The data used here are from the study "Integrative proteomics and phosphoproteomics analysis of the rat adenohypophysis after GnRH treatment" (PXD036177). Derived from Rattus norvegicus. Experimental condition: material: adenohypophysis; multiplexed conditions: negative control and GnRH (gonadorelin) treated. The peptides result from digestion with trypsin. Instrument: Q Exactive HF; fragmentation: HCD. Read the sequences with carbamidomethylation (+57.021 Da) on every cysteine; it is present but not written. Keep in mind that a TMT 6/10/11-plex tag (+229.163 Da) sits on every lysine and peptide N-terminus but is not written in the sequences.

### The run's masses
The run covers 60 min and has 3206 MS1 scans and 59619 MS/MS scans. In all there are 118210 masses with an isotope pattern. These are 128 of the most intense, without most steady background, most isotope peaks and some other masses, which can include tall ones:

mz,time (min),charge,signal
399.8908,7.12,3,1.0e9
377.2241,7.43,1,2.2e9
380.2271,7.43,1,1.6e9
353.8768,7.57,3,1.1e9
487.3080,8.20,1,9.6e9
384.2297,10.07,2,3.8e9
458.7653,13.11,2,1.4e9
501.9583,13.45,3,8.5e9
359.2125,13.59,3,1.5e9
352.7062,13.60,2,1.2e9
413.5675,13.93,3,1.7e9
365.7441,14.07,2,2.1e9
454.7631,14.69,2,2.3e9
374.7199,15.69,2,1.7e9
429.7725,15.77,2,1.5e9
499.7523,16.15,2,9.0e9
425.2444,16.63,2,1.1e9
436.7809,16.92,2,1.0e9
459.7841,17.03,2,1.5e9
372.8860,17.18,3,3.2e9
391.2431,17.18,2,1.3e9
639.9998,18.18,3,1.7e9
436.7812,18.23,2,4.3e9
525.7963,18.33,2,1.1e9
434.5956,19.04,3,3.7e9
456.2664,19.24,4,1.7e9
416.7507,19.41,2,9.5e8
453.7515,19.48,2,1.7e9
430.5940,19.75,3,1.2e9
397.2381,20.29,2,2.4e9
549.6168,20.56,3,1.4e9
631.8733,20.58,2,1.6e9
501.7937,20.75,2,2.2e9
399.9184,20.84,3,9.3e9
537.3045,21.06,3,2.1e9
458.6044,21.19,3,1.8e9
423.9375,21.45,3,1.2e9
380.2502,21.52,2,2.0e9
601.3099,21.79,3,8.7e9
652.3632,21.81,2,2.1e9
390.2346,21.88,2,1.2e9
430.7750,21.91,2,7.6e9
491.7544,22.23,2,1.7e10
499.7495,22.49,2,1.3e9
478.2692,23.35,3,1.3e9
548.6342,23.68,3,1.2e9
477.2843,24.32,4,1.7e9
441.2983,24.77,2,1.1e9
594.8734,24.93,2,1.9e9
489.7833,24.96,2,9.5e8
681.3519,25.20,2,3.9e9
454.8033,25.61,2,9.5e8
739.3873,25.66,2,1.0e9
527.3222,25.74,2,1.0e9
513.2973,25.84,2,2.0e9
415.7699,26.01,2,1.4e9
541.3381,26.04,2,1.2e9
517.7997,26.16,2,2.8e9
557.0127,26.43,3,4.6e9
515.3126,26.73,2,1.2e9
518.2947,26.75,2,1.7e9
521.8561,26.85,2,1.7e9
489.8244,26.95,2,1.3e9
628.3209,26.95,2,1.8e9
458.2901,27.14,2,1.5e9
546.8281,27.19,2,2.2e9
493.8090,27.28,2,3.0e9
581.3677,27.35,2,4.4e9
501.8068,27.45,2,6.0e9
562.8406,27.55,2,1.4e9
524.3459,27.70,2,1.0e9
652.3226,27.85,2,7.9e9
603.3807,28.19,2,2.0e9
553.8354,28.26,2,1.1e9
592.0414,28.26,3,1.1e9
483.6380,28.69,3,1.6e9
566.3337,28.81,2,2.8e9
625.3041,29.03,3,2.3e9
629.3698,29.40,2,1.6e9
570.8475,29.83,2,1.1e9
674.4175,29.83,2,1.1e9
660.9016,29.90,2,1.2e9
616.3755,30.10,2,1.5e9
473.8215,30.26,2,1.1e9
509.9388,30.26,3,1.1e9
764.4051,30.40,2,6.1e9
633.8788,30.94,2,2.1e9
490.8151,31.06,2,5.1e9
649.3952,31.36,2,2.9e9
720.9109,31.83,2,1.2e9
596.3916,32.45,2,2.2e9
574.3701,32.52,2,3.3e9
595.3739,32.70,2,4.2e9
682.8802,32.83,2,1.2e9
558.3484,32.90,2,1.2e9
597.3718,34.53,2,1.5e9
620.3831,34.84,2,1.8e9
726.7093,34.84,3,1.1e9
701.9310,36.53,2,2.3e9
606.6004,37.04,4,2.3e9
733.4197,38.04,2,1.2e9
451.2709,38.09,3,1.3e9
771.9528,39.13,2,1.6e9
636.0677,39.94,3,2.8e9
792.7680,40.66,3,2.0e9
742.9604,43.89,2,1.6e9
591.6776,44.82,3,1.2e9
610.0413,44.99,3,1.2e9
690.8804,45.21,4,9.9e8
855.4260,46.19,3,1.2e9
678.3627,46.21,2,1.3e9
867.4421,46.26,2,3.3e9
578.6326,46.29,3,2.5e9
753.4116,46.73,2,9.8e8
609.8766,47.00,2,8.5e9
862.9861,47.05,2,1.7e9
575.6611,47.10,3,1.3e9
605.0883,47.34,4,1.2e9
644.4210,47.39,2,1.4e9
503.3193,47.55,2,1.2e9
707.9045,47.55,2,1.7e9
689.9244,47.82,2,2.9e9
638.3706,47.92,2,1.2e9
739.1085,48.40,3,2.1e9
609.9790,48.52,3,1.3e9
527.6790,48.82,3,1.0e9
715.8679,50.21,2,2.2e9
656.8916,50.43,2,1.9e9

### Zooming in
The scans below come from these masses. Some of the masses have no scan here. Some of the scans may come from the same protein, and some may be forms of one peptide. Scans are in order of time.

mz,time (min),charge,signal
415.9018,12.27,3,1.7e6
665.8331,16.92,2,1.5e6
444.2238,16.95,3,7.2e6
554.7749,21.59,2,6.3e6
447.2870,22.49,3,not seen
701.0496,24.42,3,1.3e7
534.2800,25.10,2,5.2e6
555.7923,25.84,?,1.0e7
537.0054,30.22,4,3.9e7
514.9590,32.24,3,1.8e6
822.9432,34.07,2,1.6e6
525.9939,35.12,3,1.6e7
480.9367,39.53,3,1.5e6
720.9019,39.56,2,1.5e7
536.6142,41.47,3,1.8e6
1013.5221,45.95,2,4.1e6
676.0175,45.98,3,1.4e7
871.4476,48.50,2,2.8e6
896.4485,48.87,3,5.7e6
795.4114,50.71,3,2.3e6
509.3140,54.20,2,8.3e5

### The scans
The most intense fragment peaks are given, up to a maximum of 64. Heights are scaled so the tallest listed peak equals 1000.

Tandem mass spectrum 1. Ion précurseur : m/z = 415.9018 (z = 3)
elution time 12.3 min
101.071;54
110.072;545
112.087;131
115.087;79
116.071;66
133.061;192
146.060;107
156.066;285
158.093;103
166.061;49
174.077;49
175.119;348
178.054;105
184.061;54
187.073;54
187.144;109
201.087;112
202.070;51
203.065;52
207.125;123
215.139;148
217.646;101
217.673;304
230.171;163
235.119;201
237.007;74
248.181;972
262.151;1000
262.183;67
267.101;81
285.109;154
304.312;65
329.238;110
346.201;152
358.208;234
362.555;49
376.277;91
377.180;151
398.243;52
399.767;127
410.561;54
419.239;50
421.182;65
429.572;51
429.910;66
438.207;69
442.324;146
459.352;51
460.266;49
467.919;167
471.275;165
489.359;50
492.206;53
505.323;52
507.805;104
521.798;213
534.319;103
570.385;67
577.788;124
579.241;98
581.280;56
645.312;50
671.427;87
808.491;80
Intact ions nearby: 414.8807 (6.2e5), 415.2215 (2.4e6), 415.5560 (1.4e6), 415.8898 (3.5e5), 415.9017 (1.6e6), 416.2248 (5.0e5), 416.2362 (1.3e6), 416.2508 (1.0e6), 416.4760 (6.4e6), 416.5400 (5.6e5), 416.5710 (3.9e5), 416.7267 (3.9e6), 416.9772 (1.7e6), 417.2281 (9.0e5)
Candidate: VIQTHPHAN (confidence 0.85) or something else (confidence 0.15)
Protein: Actin-histidine N-methyltransferase (Setd3, G3V6U9)
Peak assignments: 101.07 [imm(Q)]; 110.07 [imm(H)]; 133.06 [y1]; 187.07 [y2-NH3]; 230.17 [intact tag]; 329.24 [b1]; 421.18 [y4-NH3]; 438.21 [y4]; 442.32 [b2]; 521.80 [b7 2+]; 570.39 [b3]; 671.43 [b4]; 808.49 [b5]

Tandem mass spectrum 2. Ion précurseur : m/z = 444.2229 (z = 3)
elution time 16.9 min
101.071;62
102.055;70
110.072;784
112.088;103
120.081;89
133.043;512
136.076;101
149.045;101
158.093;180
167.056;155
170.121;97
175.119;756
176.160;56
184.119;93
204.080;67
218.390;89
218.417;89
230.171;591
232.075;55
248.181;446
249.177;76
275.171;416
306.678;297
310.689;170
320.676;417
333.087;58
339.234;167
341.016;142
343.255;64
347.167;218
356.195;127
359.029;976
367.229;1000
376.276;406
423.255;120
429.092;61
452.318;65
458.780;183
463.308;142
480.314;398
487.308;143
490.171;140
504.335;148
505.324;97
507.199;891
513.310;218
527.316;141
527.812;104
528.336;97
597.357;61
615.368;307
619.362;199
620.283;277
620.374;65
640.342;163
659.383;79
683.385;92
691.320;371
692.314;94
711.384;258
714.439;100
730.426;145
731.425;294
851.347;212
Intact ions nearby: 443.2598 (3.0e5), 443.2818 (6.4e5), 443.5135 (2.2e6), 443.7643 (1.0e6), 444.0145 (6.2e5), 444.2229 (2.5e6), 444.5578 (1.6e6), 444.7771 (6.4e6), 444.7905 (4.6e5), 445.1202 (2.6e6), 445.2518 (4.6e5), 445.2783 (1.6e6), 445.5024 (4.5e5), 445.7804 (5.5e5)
Candidate: HICAICGDR (confidence 0.99)
Protein: Retinoic acid receptor RXR-gamma (Rxrg, Q5BJR8) (or a close relative)
Peak assignments: 110.07 [imm(H)]; 112.09 [imm(R-NH3)]; 133.04 [imm(C(cam))]; 158.09 [y1-NH3]; 175.12 [y1]; 184.12 [b1 2+]; 204.08 [int. CA-CO]; 230.17 [intact tag]; 232.08 [int. CA]; 320.68 [b3 2+]; 333.09 [int. CGD]; 339.23 [a1]; 347.17 [y3]; 356.20 [b4 2+]; 367.23 [b1]; 452.32 [a2]; 480.31 [b2]; 490.17 [y4-NH3]; 507.20 [y4]; 620.28 [y5]; 640.34 [b3]; 683.39 [a4]; 691.32 [y6]; 711.38 [b4]; 851.35 [y7]

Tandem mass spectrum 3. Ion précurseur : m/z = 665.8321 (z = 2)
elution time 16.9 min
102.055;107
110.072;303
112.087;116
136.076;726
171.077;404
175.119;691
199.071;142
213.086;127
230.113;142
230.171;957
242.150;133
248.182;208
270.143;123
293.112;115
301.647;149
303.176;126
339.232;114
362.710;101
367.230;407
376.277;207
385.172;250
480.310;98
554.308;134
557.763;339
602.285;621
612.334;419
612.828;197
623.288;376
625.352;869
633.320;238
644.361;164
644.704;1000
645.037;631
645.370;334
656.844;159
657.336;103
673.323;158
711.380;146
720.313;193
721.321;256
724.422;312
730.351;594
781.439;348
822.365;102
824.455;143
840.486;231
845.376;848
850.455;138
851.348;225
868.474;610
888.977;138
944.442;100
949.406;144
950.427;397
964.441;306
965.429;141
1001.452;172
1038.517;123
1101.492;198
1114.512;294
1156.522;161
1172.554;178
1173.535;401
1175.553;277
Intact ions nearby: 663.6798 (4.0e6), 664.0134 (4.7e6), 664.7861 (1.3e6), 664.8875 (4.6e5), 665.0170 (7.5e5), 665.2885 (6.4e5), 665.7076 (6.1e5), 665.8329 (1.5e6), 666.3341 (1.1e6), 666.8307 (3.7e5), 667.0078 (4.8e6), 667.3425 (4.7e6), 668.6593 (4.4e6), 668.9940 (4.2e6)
The same neutral mass as scan 2, at another charge and at about the same time. Shared peaks include scan 2's b1, b2, b4, y1 and y7.
Candidate: HICAICGDR (confidence 0.90)
Protein: Retinoic acid receptor RXR-gamma (Rxrg, Q5BJR8) (or a close relative)
Peak assignments: 110.07 [imm(H)]; 112.09 [imm(R-NH3)]; 175.12 [y1]; 230.17 [intact tag]; 339.23 [a1]; 367.23 [b1]; 480.31 [b2]; 711.38 [b4]; 824.46 [b5]; 851.35 [y7]; 964.44 [y8]; 1156.52 [b8]

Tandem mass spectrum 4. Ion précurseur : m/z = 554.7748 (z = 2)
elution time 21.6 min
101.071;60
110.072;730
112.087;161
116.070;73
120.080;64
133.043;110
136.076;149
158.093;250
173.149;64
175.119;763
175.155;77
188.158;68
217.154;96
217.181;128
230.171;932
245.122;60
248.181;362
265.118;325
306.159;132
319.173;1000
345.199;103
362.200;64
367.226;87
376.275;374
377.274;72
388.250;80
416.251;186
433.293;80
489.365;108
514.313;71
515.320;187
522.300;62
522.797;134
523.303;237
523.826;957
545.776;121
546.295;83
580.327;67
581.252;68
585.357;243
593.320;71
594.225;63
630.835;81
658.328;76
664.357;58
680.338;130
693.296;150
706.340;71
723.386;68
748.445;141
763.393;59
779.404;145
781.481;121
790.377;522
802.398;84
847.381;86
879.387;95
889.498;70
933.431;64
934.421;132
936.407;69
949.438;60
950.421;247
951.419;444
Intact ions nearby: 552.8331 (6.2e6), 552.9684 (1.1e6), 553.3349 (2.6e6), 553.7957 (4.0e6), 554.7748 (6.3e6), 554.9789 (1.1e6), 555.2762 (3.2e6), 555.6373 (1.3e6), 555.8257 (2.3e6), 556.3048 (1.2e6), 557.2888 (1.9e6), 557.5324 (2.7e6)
Candidate: WVCDGSR (confidence 0.95)
Protein: Low-density lipoprotein receptor (Ldlr, P35952)
Peak assignments: 112.09 [imm(R-NH3)]; 133.04 [imm(C(cam))]; 158.09 [y1-NH3]; 175.12 [y1]; 230.17 [intact tag]; 245.12 [y2-NH3]; 319.17 [y3]; 388.25 [a1]; 416.25 [b1]; 515.32 [b2]; 545.78 [precursor-H2O 2+]; 594.23 [y5]; 693.30 [y6]; 790.38 [b4]; 934.42 [b6]

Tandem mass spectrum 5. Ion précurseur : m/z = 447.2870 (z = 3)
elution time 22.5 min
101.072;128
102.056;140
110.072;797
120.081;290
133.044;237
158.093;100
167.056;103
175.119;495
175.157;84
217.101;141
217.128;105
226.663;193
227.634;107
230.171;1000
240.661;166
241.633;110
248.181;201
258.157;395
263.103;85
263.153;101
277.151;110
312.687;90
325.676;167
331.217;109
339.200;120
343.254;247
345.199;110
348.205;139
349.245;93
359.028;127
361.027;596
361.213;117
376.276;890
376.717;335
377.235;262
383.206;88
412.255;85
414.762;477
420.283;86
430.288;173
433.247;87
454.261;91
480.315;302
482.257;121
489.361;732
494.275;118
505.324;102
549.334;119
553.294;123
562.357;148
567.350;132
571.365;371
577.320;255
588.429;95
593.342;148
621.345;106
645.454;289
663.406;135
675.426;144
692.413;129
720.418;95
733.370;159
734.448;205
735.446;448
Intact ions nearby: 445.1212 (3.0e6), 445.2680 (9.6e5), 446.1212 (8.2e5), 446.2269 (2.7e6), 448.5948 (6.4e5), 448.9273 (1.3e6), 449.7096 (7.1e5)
Candidate: LHSQGVLK (confidence 0.99)
Protein: Tubulin gamma complex component 3 (Tubgcp3, A0A8I6GLP6)
Peak assignments: 101.07 [imm(Q)]; 110.07 [imm(H)]; 230.17 [intact tag]; 240.66 [b2 2+]; 339.20 [b4-H2O 2+]; 343.25 [b1]; 348.21 [b4 2+]; 376.28 [y1]; 376.72 [b5 2+]; 480.32 [b2]; 489.36 [y2]; 549.33 [b3-H2O]; 567.35 [b3]; 588.43 [y3]; 645.45 [y4]

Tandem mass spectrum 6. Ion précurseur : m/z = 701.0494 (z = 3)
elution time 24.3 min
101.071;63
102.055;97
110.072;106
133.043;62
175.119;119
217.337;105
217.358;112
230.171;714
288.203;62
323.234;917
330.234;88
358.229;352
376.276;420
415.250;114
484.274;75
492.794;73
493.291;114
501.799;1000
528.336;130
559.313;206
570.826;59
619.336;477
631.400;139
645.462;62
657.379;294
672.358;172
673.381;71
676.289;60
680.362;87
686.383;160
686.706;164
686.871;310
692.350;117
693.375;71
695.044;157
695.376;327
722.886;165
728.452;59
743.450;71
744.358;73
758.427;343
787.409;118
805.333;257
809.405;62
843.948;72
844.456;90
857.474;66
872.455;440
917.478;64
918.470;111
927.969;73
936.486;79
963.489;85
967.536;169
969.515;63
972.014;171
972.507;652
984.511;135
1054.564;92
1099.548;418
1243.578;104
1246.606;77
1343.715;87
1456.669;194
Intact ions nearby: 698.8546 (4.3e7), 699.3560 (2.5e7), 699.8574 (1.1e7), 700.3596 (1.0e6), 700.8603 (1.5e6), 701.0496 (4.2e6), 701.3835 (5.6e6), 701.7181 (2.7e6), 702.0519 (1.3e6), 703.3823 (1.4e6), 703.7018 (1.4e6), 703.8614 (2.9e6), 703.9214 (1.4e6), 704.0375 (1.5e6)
Candidate: QGIETPEDQNDLRK (confidence 0.99)
Protein: Splicing factor 1 (Sf1, F1LM37)
Peak assignments: 101.07 [imm(Q)]; 102.06 [imm(E)]; 230.17 [intact tag]; 323.23 [y3 2+]; 330.23 [a1]; 358.23 [b1]; 376.28 [y1]; 415.25 [b2]; 492.79 [y6-H2O 2+]; 493.29 [y6-NH3 2+]; 501.80 [y6 2+]; 528.34 [b3]; 559.31 [y7 2+]; 645.46 [y3]; 657.38 [b4]; 672.36 [y9 2+]; 695.04 [precursor-H2O 3+]; 695.38 [precursor-NH3 3+]; 722.89 [y10 2+]; 758.43 [b5]; 787.41 [y11 2+]; 843.95 [y12 2+]; 844.46 [y12 2+ M+1]; 872.46 [y13 2+]; 1099.55 [b8]; 1343.72 [y9]; 1456.67 [b11]

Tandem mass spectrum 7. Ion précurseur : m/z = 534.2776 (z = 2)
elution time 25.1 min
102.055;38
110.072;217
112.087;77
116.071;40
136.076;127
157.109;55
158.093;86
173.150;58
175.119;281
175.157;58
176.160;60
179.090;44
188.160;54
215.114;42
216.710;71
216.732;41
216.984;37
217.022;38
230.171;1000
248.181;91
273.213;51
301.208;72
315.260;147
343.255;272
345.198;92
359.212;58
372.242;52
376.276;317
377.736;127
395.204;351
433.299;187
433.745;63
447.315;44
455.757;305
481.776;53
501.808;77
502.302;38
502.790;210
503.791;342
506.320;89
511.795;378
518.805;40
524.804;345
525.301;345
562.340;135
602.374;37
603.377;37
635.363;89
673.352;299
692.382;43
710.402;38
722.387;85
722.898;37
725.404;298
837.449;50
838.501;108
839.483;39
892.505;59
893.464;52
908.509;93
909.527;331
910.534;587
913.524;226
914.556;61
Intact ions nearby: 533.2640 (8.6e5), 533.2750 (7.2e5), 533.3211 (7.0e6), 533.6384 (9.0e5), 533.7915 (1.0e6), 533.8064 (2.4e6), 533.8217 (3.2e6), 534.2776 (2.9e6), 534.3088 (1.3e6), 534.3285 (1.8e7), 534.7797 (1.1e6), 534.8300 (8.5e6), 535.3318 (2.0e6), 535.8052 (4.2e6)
Candidate: AAWDYGR (confidence 0.90)
Protein: Osmosensitive cation channel TMEM63C (Tmem63c, D3ZNF5)
Peak assignments: 112.09 [imm(R-NH3)]; 136.08 [imm(Y)]; 157.11 [y1-H2O]; 158.09 [y1-NH3]; 175.12 [y1]; 215.11 [y2-NH3]; 230.17 [intact tag]; 273.21 [a1]; 301.21 [b1]; 372.24 [b2]; 395.20 [y3]; 673.35 [b4]

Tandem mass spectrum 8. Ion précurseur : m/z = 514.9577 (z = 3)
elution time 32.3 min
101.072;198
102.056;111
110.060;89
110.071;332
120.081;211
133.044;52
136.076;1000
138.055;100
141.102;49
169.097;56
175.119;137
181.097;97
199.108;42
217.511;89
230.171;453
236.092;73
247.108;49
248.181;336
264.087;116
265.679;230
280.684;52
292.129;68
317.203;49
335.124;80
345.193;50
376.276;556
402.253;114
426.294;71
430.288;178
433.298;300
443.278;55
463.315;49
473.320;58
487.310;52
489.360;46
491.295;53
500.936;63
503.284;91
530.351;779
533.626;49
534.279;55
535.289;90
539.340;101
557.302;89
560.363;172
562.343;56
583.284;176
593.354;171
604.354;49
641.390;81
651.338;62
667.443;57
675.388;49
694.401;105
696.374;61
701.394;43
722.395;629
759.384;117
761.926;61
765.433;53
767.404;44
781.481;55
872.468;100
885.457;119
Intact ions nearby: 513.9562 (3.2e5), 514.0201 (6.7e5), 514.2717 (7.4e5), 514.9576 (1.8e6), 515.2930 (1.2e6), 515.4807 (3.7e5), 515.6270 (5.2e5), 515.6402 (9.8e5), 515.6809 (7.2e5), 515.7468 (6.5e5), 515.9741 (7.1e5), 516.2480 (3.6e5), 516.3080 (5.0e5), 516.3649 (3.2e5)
Candidate: SIYEYQPGK (confidence 0.99)
Protein: RCG57450 (rCG_57450, A6JH59)
Peak assignments: 101.07 [imm(Q)]; 102.06 [imm(E)]; 136.08 [imm(Y)]; 230.17 [intact tag]; 265.68 [y3 2+]; 292.13 [int. YQ]; 317.20 [b1]; 376.28 [y1]; 430.29 [b2]; 433.30 [y2]; 530.35 [y3]; 593.35 [b3]; 641.39 [y4-NH3]; 694.40 [a4]; 722.40 [b4]; 885.46 [b5]

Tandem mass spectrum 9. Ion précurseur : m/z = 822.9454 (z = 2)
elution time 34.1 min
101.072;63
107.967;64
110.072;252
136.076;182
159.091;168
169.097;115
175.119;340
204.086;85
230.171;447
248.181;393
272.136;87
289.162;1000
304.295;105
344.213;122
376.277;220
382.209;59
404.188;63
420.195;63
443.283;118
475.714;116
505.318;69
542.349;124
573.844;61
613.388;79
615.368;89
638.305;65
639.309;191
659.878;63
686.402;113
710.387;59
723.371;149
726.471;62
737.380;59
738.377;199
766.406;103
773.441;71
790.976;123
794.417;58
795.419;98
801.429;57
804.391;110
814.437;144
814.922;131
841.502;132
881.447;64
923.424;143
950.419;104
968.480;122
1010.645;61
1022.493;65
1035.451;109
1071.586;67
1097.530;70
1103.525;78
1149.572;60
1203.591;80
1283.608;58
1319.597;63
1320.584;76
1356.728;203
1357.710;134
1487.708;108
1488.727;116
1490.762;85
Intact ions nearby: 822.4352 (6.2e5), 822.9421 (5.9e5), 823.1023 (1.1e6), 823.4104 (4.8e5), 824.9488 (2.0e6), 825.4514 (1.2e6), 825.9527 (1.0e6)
Candidate: NVVALDTEVAN(deam)NR (confidence 0.99)
Protein: Low-density lipoprotein receptor (Ldlr, P35952)
Peak assignments: 175.12 [y1]; 230.17 [intact tag]; 272.14 [y2-NH3]; 289.16 [y2]; 344.21 [b1]; 404.19 [y3]; 443.28 [b2]; 542.35 [b3]; 613.39 [b4]; 726.47 [b5]; 804.39 [y7]; 814.44 [precursor-NH3 2+]; 841.50 [b6]; 1071.59 [b8]; 1103.53 [y10]; 1356.73 [b11]

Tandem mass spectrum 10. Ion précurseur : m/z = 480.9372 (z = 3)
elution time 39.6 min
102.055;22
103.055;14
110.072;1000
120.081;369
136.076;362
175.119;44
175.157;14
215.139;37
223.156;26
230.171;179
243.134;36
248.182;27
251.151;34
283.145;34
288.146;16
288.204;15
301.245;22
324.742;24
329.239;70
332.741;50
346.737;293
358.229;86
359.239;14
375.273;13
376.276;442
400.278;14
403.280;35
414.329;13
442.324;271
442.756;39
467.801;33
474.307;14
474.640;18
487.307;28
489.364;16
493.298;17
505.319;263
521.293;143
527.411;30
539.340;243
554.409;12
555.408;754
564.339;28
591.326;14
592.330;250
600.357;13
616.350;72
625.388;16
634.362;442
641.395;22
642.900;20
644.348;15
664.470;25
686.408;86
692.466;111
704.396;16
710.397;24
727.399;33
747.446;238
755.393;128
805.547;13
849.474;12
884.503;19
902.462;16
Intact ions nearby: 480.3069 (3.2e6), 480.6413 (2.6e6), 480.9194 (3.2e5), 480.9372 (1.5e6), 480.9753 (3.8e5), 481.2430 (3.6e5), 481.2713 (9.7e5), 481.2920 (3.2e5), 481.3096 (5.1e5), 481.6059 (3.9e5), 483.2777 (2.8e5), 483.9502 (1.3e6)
Candidate: QYAYFYK (confidence 0.99)
Protein: Actin-histidine N-methyltransferase (Setd3, G3V6U9)
Peak assignments: 120.08 [imm(F)]; 136.08 [imm(Y)]; 230.17 [intact tag]; 358.23 [b1]; 376.28 [y1]; 493.30 [a2]; 521.29 [b2]; 539.34 [y2]; 564.34 [a3]; 592.33 [b3]; 686.41 [y3]; 727.40 [a4]; 755.39 [b4]; 849.47 [y4]; 902.46 [b5]
Probably mixed in: VLLHLEEK/3 at m/z 480.31, with 442.32 [b2]; 505.32 [y2]; 555.41 [b3]; 634.36 [y3]; 692.47 [b4]; 747.45 [y4]; 805.55 [b5]; 884.50 [y5]

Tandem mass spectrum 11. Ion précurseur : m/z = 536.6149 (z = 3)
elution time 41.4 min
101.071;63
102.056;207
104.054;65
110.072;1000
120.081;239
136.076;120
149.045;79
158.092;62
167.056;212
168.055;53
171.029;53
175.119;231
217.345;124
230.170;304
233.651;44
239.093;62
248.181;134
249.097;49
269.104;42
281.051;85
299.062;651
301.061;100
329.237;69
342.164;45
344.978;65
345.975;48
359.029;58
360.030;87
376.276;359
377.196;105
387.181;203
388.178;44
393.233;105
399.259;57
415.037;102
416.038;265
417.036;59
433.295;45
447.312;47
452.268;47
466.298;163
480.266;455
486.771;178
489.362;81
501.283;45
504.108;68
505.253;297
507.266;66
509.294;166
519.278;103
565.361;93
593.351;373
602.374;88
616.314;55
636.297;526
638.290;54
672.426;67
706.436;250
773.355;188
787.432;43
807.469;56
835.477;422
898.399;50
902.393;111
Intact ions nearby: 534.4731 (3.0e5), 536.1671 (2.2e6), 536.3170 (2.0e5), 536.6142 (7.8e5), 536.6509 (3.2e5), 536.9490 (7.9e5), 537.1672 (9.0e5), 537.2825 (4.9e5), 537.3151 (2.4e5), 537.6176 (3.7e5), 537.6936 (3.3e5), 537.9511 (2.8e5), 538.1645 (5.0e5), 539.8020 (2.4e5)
Candidate: YSLLEHMQAMR (confidence 0.99)
Protein: Tubulin gamma complex component 3 (Tubgcp3, A0A8I6GLP6)
Peak assignments: 101.07 [imm(Q)]; 102.06 [imm(E)]; 104.05 [imm(M)]; 110.07 [imm(H)]; 136.08 [imm(Y)]; 158.09 [y1-NH3]; 175.12 [y1]; 230.17 [intact tag]; 269.10 [int. HM]; 377.20 [y3]; 387.18 [y6 2+]; 393.23 [b1]; 452.27 [a2]; 480.27 [b2]; 486.77 [b6 2+]; 505.25 [y4]; 593.35 [b3]; 636.30 [y5]; 706.44 [b4]; 773.36 [y6]; 835.48 [b5]; 902.39 [y7]

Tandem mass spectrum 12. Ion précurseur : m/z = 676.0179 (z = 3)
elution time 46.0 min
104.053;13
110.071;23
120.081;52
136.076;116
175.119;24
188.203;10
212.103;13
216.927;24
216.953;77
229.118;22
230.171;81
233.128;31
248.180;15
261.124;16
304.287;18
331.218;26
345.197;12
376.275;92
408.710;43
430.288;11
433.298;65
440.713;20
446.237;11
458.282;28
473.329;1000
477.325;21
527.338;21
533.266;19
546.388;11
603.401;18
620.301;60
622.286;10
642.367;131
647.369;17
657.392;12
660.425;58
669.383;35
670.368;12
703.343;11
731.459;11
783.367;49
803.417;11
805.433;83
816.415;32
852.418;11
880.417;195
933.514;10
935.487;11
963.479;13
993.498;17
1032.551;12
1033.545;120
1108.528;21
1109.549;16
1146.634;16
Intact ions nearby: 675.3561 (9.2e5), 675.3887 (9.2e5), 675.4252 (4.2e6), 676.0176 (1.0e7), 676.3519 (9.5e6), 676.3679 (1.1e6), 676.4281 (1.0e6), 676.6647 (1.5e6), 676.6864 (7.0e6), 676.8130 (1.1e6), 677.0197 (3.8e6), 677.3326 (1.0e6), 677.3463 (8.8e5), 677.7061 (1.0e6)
Candidate: TPVDYIDLPYSSSPSR (confidence 0.99)
Protein: RCG57450 (rCG_57450, A6JH59)
Peak assignments: 136.08 [imm(Y)]; 175.12 [y1]; 230.17 [intact tag]; 331.22 [b1]; 440.71 [y8 2+]; 446.24 [y4]; 527.34 [b3]; 533.27 [y5]; 620.30 [y6]; 642.37 [b4]; 783.37 [y7]; 805.43 [b5]; 880.42 [y8]; 993.50 [y9]; 1033.55 [b7]; 1108.53 [y10]; 1146.63 [b8]

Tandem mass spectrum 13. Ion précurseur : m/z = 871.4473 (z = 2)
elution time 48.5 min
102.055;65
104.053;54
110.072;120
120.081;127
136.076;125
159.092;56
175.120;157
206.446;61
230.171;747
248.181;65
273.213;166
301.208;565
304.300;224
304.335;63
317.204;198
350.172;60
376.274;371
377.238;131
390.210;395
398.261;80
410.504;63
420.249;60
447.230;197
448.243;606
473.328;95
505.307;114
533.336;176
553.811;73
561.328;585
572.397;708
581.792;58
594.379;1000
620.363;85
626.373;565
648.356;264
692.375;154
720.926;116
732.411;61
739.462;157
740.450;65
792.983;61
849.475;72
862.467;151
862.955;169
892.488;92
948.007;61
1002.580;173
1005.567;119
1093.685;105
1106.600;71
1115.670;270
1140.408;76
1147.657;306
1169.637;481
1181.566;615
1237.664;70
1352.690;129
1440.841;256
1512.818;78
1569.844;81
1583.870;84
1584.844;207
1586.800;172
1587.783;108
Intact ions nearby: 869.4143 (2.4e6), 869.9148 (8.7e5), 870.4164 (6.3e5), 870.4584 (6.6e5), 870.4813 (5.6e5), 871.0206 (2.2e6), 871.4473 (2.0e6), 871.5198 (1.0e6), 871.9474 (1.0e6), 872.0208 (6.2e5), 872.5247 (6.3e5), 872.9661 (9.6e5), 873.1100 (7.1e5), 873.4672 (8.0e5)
Candidate: SMIPSFITMDQSR (confidence 0.99)
Protein: Tubulin gamma complex component 3 (Tubgcp3, A0A8I6GLP6)
Peak assignments: 104.05 [imm(M)]; 120.08 [imm(F)]; 175.12 [y1]; 230.17 [intact tag]; 317.20 [b1]; 390.21 [y3]; 420.25 [a2]; 448.24 [b2]; 533.34 [a3]; 561.33 [b3]; 892.49 [b6]; 1005.57 [b7]; 1106.60 [b8]; 1181.57 [y10]; 1237.66 [b9]; 1352.69 [b10]

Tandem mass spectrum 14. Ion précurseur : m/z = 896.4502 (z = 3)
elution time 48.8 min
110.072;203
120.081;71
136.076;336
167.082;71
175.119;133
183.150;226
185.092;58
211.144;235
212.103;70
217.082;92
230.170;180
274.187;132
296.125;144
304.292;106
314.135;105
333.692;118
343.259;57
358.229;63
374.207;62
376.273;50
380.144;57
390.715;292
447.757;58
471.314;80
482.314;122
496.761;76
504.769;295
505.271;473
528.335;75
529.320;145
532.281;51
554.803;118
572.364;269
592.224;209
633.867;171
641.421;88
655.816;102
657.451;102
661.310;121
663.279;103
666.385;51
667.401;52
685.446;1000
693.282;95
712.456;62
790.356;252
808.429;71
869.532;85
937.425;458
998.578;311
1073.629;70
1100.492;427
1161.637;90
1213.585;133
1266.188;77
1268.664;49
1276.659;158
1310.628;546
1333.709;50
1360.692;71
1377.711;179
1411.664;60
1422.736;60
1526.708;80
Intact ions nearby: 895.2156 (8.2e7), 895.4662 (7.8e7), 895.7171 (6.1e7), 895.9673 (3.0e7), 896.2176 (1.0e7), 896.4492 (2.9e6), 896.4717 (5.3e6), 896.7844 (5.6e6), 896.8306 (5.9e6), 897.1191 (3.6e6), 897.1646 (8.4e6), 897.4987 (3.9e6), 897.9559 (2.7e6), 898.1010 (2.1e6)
Candidate: IQTLPSEYDTPLYFEEEEVR (confidence 0.99)
Protein: Actin-histidine N-methyltransferase (Setd3, G3V6U9)
Peak assignments: 120.08 [imm(F)]; 136.08 [imm(Y)]; 167.08 [int. PS-H2O]; 175.12 [y1]; 183.15 [int. LP-CO]; 185.09 [int. PS]; 211.14 [int. LP]; 217.08 [int. SE]; 230.17 [intact tag]; 274.19 [y2]; 296.13 [int. PSE-H2O]; 314.14 [int. PSE]; 343.26 [b1]; 374.21 [int. PLY]; 380.14 [int. SEY]; 471.31 [b2]; 532.28 [y4]; 572.36 [b3]; 592.22 [int. PSEYD]; 655.82 [y10 2+]; 657.45 [a4]; 661.31 [y5]; 685.45 [b4]; 790.36 [y6]; 869.53 [b6]; 937.43 [y7]; 998.58 [b7]; 1100.49 [y8]; 1161.64 [b8]; 1213.59 [y9]; 1276.66 [b9]; 1310.63 [y10]; 1360.69 [b10-NH3]; 1377.71 [b10]; 1411.66 [y11]; 1526.71 [y12]

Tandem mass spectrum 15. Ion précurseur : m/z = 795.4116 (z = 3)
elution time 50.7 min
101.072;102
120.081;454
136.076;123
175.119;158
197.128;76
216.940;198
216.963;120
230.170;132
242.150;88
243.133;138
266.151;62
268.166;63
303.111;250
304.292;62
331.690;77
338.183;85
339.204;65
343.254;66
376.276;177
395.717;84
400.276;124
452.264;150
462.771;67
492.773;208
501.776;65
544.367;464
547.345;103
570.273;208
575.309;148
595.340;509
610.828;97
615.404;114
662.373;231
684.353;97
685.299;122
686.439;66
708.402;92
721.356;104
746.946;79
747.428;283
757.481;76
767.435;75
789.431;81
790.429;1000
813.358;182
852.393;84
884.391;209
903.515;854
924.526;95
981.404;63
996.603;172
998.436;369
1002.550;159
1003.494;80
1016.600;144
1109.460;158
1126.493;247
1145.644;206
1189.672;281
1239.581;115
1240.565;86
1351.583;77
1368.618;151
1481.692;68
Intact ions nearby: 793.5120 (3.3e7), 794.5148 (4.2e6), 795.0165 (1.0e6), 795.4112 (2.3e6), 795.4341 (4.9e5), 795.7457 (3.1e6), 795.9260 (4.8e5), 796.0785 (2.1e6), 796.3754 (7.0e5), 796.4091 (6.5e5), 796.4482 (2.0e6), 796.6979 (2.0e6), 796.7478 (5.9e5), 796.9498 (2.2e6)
Candidate: AVFDQIIELQNAQDTMYR (confidence 0.99)
Protein: Tubulin gamma complex component 3 (Tubgcp3, A0A8I6GLP6)
Peak assignments: 101.07 [imm(Q)]; 120.08 [imm(F)]; 136.08 [imm(Y)]; 175.12 [y1]; 230.17 [intact tag]; 242.15 [int. QI]; 243.13 [int. IE]; 338.18 [y2]; 400.28 [b2]; 547.35 [b3]; 570.27 [y4]; 662.37 [b4]; 685.30 [y5]; 790.43 [b5]; 813.36 [y6]; 884.39 [y7]; 903.52 [b6]; 981.40 [y8-NH3]; 998.44 [y8]; 1016.60 [b7]; 1109.46 [y9-NH3]; 1126.49 [y9]; 1145.64 [b8]; 1239.58 [y10]; 1351.58 [y11-NH3]; 1368.62 [y11]; 1481.69 [y12]

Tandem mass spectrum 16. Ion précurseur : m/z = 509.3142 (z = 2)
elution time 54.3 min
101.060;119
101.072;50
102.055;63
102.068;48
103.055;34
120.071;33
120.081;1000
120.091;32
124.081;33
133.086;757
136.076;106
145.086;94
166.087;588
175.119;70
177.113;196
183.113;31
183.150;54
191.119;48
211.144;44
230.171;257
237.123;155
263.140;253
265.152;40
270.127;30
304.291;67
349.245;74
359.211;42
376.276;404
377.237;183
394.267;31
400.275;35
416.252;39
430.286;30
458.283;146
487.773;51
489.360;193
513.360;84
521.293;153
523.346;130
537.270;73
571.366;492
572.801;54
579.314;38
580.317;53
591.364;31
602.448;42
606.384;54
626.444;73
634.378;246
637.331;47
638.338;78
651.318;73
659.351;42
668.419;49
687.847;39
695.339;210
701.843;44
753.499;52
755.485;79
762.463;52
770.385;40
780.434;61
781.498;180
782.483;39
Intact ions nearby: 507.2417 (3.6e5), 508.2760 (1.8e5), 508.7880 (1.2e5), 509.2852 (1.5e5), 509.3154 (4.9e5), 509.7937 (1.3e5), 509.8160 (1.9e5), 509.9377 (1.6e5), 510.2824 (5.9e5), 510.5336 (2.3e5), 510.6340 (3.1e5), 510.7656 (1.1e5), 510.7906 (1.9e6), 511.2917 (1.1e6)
Candidate: EVLPLAF (confidence 0.95)
Protein: Ecm29 proteasome adaptor and scaffold (Ecpas, A0A8I6A123)
Peak assignments: 102.06 [imm(E)]; 120.08 [imm(F)]; 166.09 [y1]; 230.17 [intact tag]; 237.12 [y2]; 359.21 [b1]; 430.29 [a2]; 458.28 [b2]; 571.37 [b3]; 668.42 [b4]; 781.50 [b5]

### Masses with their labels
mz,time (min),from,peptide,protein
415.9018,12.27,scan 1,VIQTHPHAN,Setd3
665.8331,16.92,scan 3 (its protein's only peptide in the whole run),HICAICGDR,Rxrg (or a close relative) (rests on one peptide)
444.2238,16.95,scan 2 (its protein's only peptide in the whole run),HICAICGDR,Rxrg (or a close relative) (rests on one peptide)
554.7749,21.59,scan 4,WVCDGSR,Ldlr
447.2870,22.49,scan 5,LHSQGVLK,Tubgcp3
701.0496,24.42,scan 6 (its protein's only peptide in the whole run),QGIETPEDQNDLRK,Sf1 (rests on one peptide)
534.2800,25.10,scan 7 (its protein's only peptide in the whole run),AAWDYGR,Tmem63c (rests on one peptide)
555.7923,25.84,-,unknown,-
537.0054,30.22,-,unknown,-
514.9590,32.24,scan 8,SIYEYQPGK,RCG57450 (A6JH59)
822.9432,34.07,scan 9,NVVALDTEVAN(deam)NR,Ldlr
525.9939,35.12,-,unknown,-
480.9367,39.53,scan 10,QYAYFYK,Setd3
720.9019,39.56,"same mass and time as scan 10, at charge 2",QYAYFYK,Setd3
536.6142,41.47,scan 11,YSLLEHMQAMR,Tubgcp3
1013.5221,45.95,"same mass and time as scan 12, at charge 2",TPVDYIDLPYSSSPSR,RCG57450 (A6JH59)
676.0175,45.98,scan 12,TPVDYIDLPYSSSPSR,RCG57450 (A6JH59)
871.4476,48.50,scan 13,SMIPSFITMDQSR,Tubgcp3
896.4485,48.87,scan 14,IQTLPSEYDTPLYFEEEEVR,Setd3
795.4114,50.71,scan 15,AVFDQIIELQNAQDTMYR,Tubgcp3
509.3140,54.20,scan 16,EVLPLAF,Ecpas

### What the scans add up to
- Scans 1, 10 and 14: 3 peptides of Actin-histidine N-methyltransferase (Setd3, G3V6U9). These scans cover residues 176-195 and 216-231 of its 596 residues.
- Scans 4 and 9: 2 peptides of Low-density lipoprotein receptor (Ldlr, P35952). These scans cover residues 44-50 and 429-441 of its 879 residues.
- Scans 5, 11, 13 and 15: 4 peptides of Tubulin gamma complex component 3 (Tubgcp3, A0A8I6GLP6). These scans cover residues 81-88, 497-509, 581-591 and 805-822 of its 935 residues.
- Scans 8 and 12: 2 peptides of RCG57450 (rCG_57450, A6JH59). These scans cover residues 324-332 and 583-598 of its 684 residues.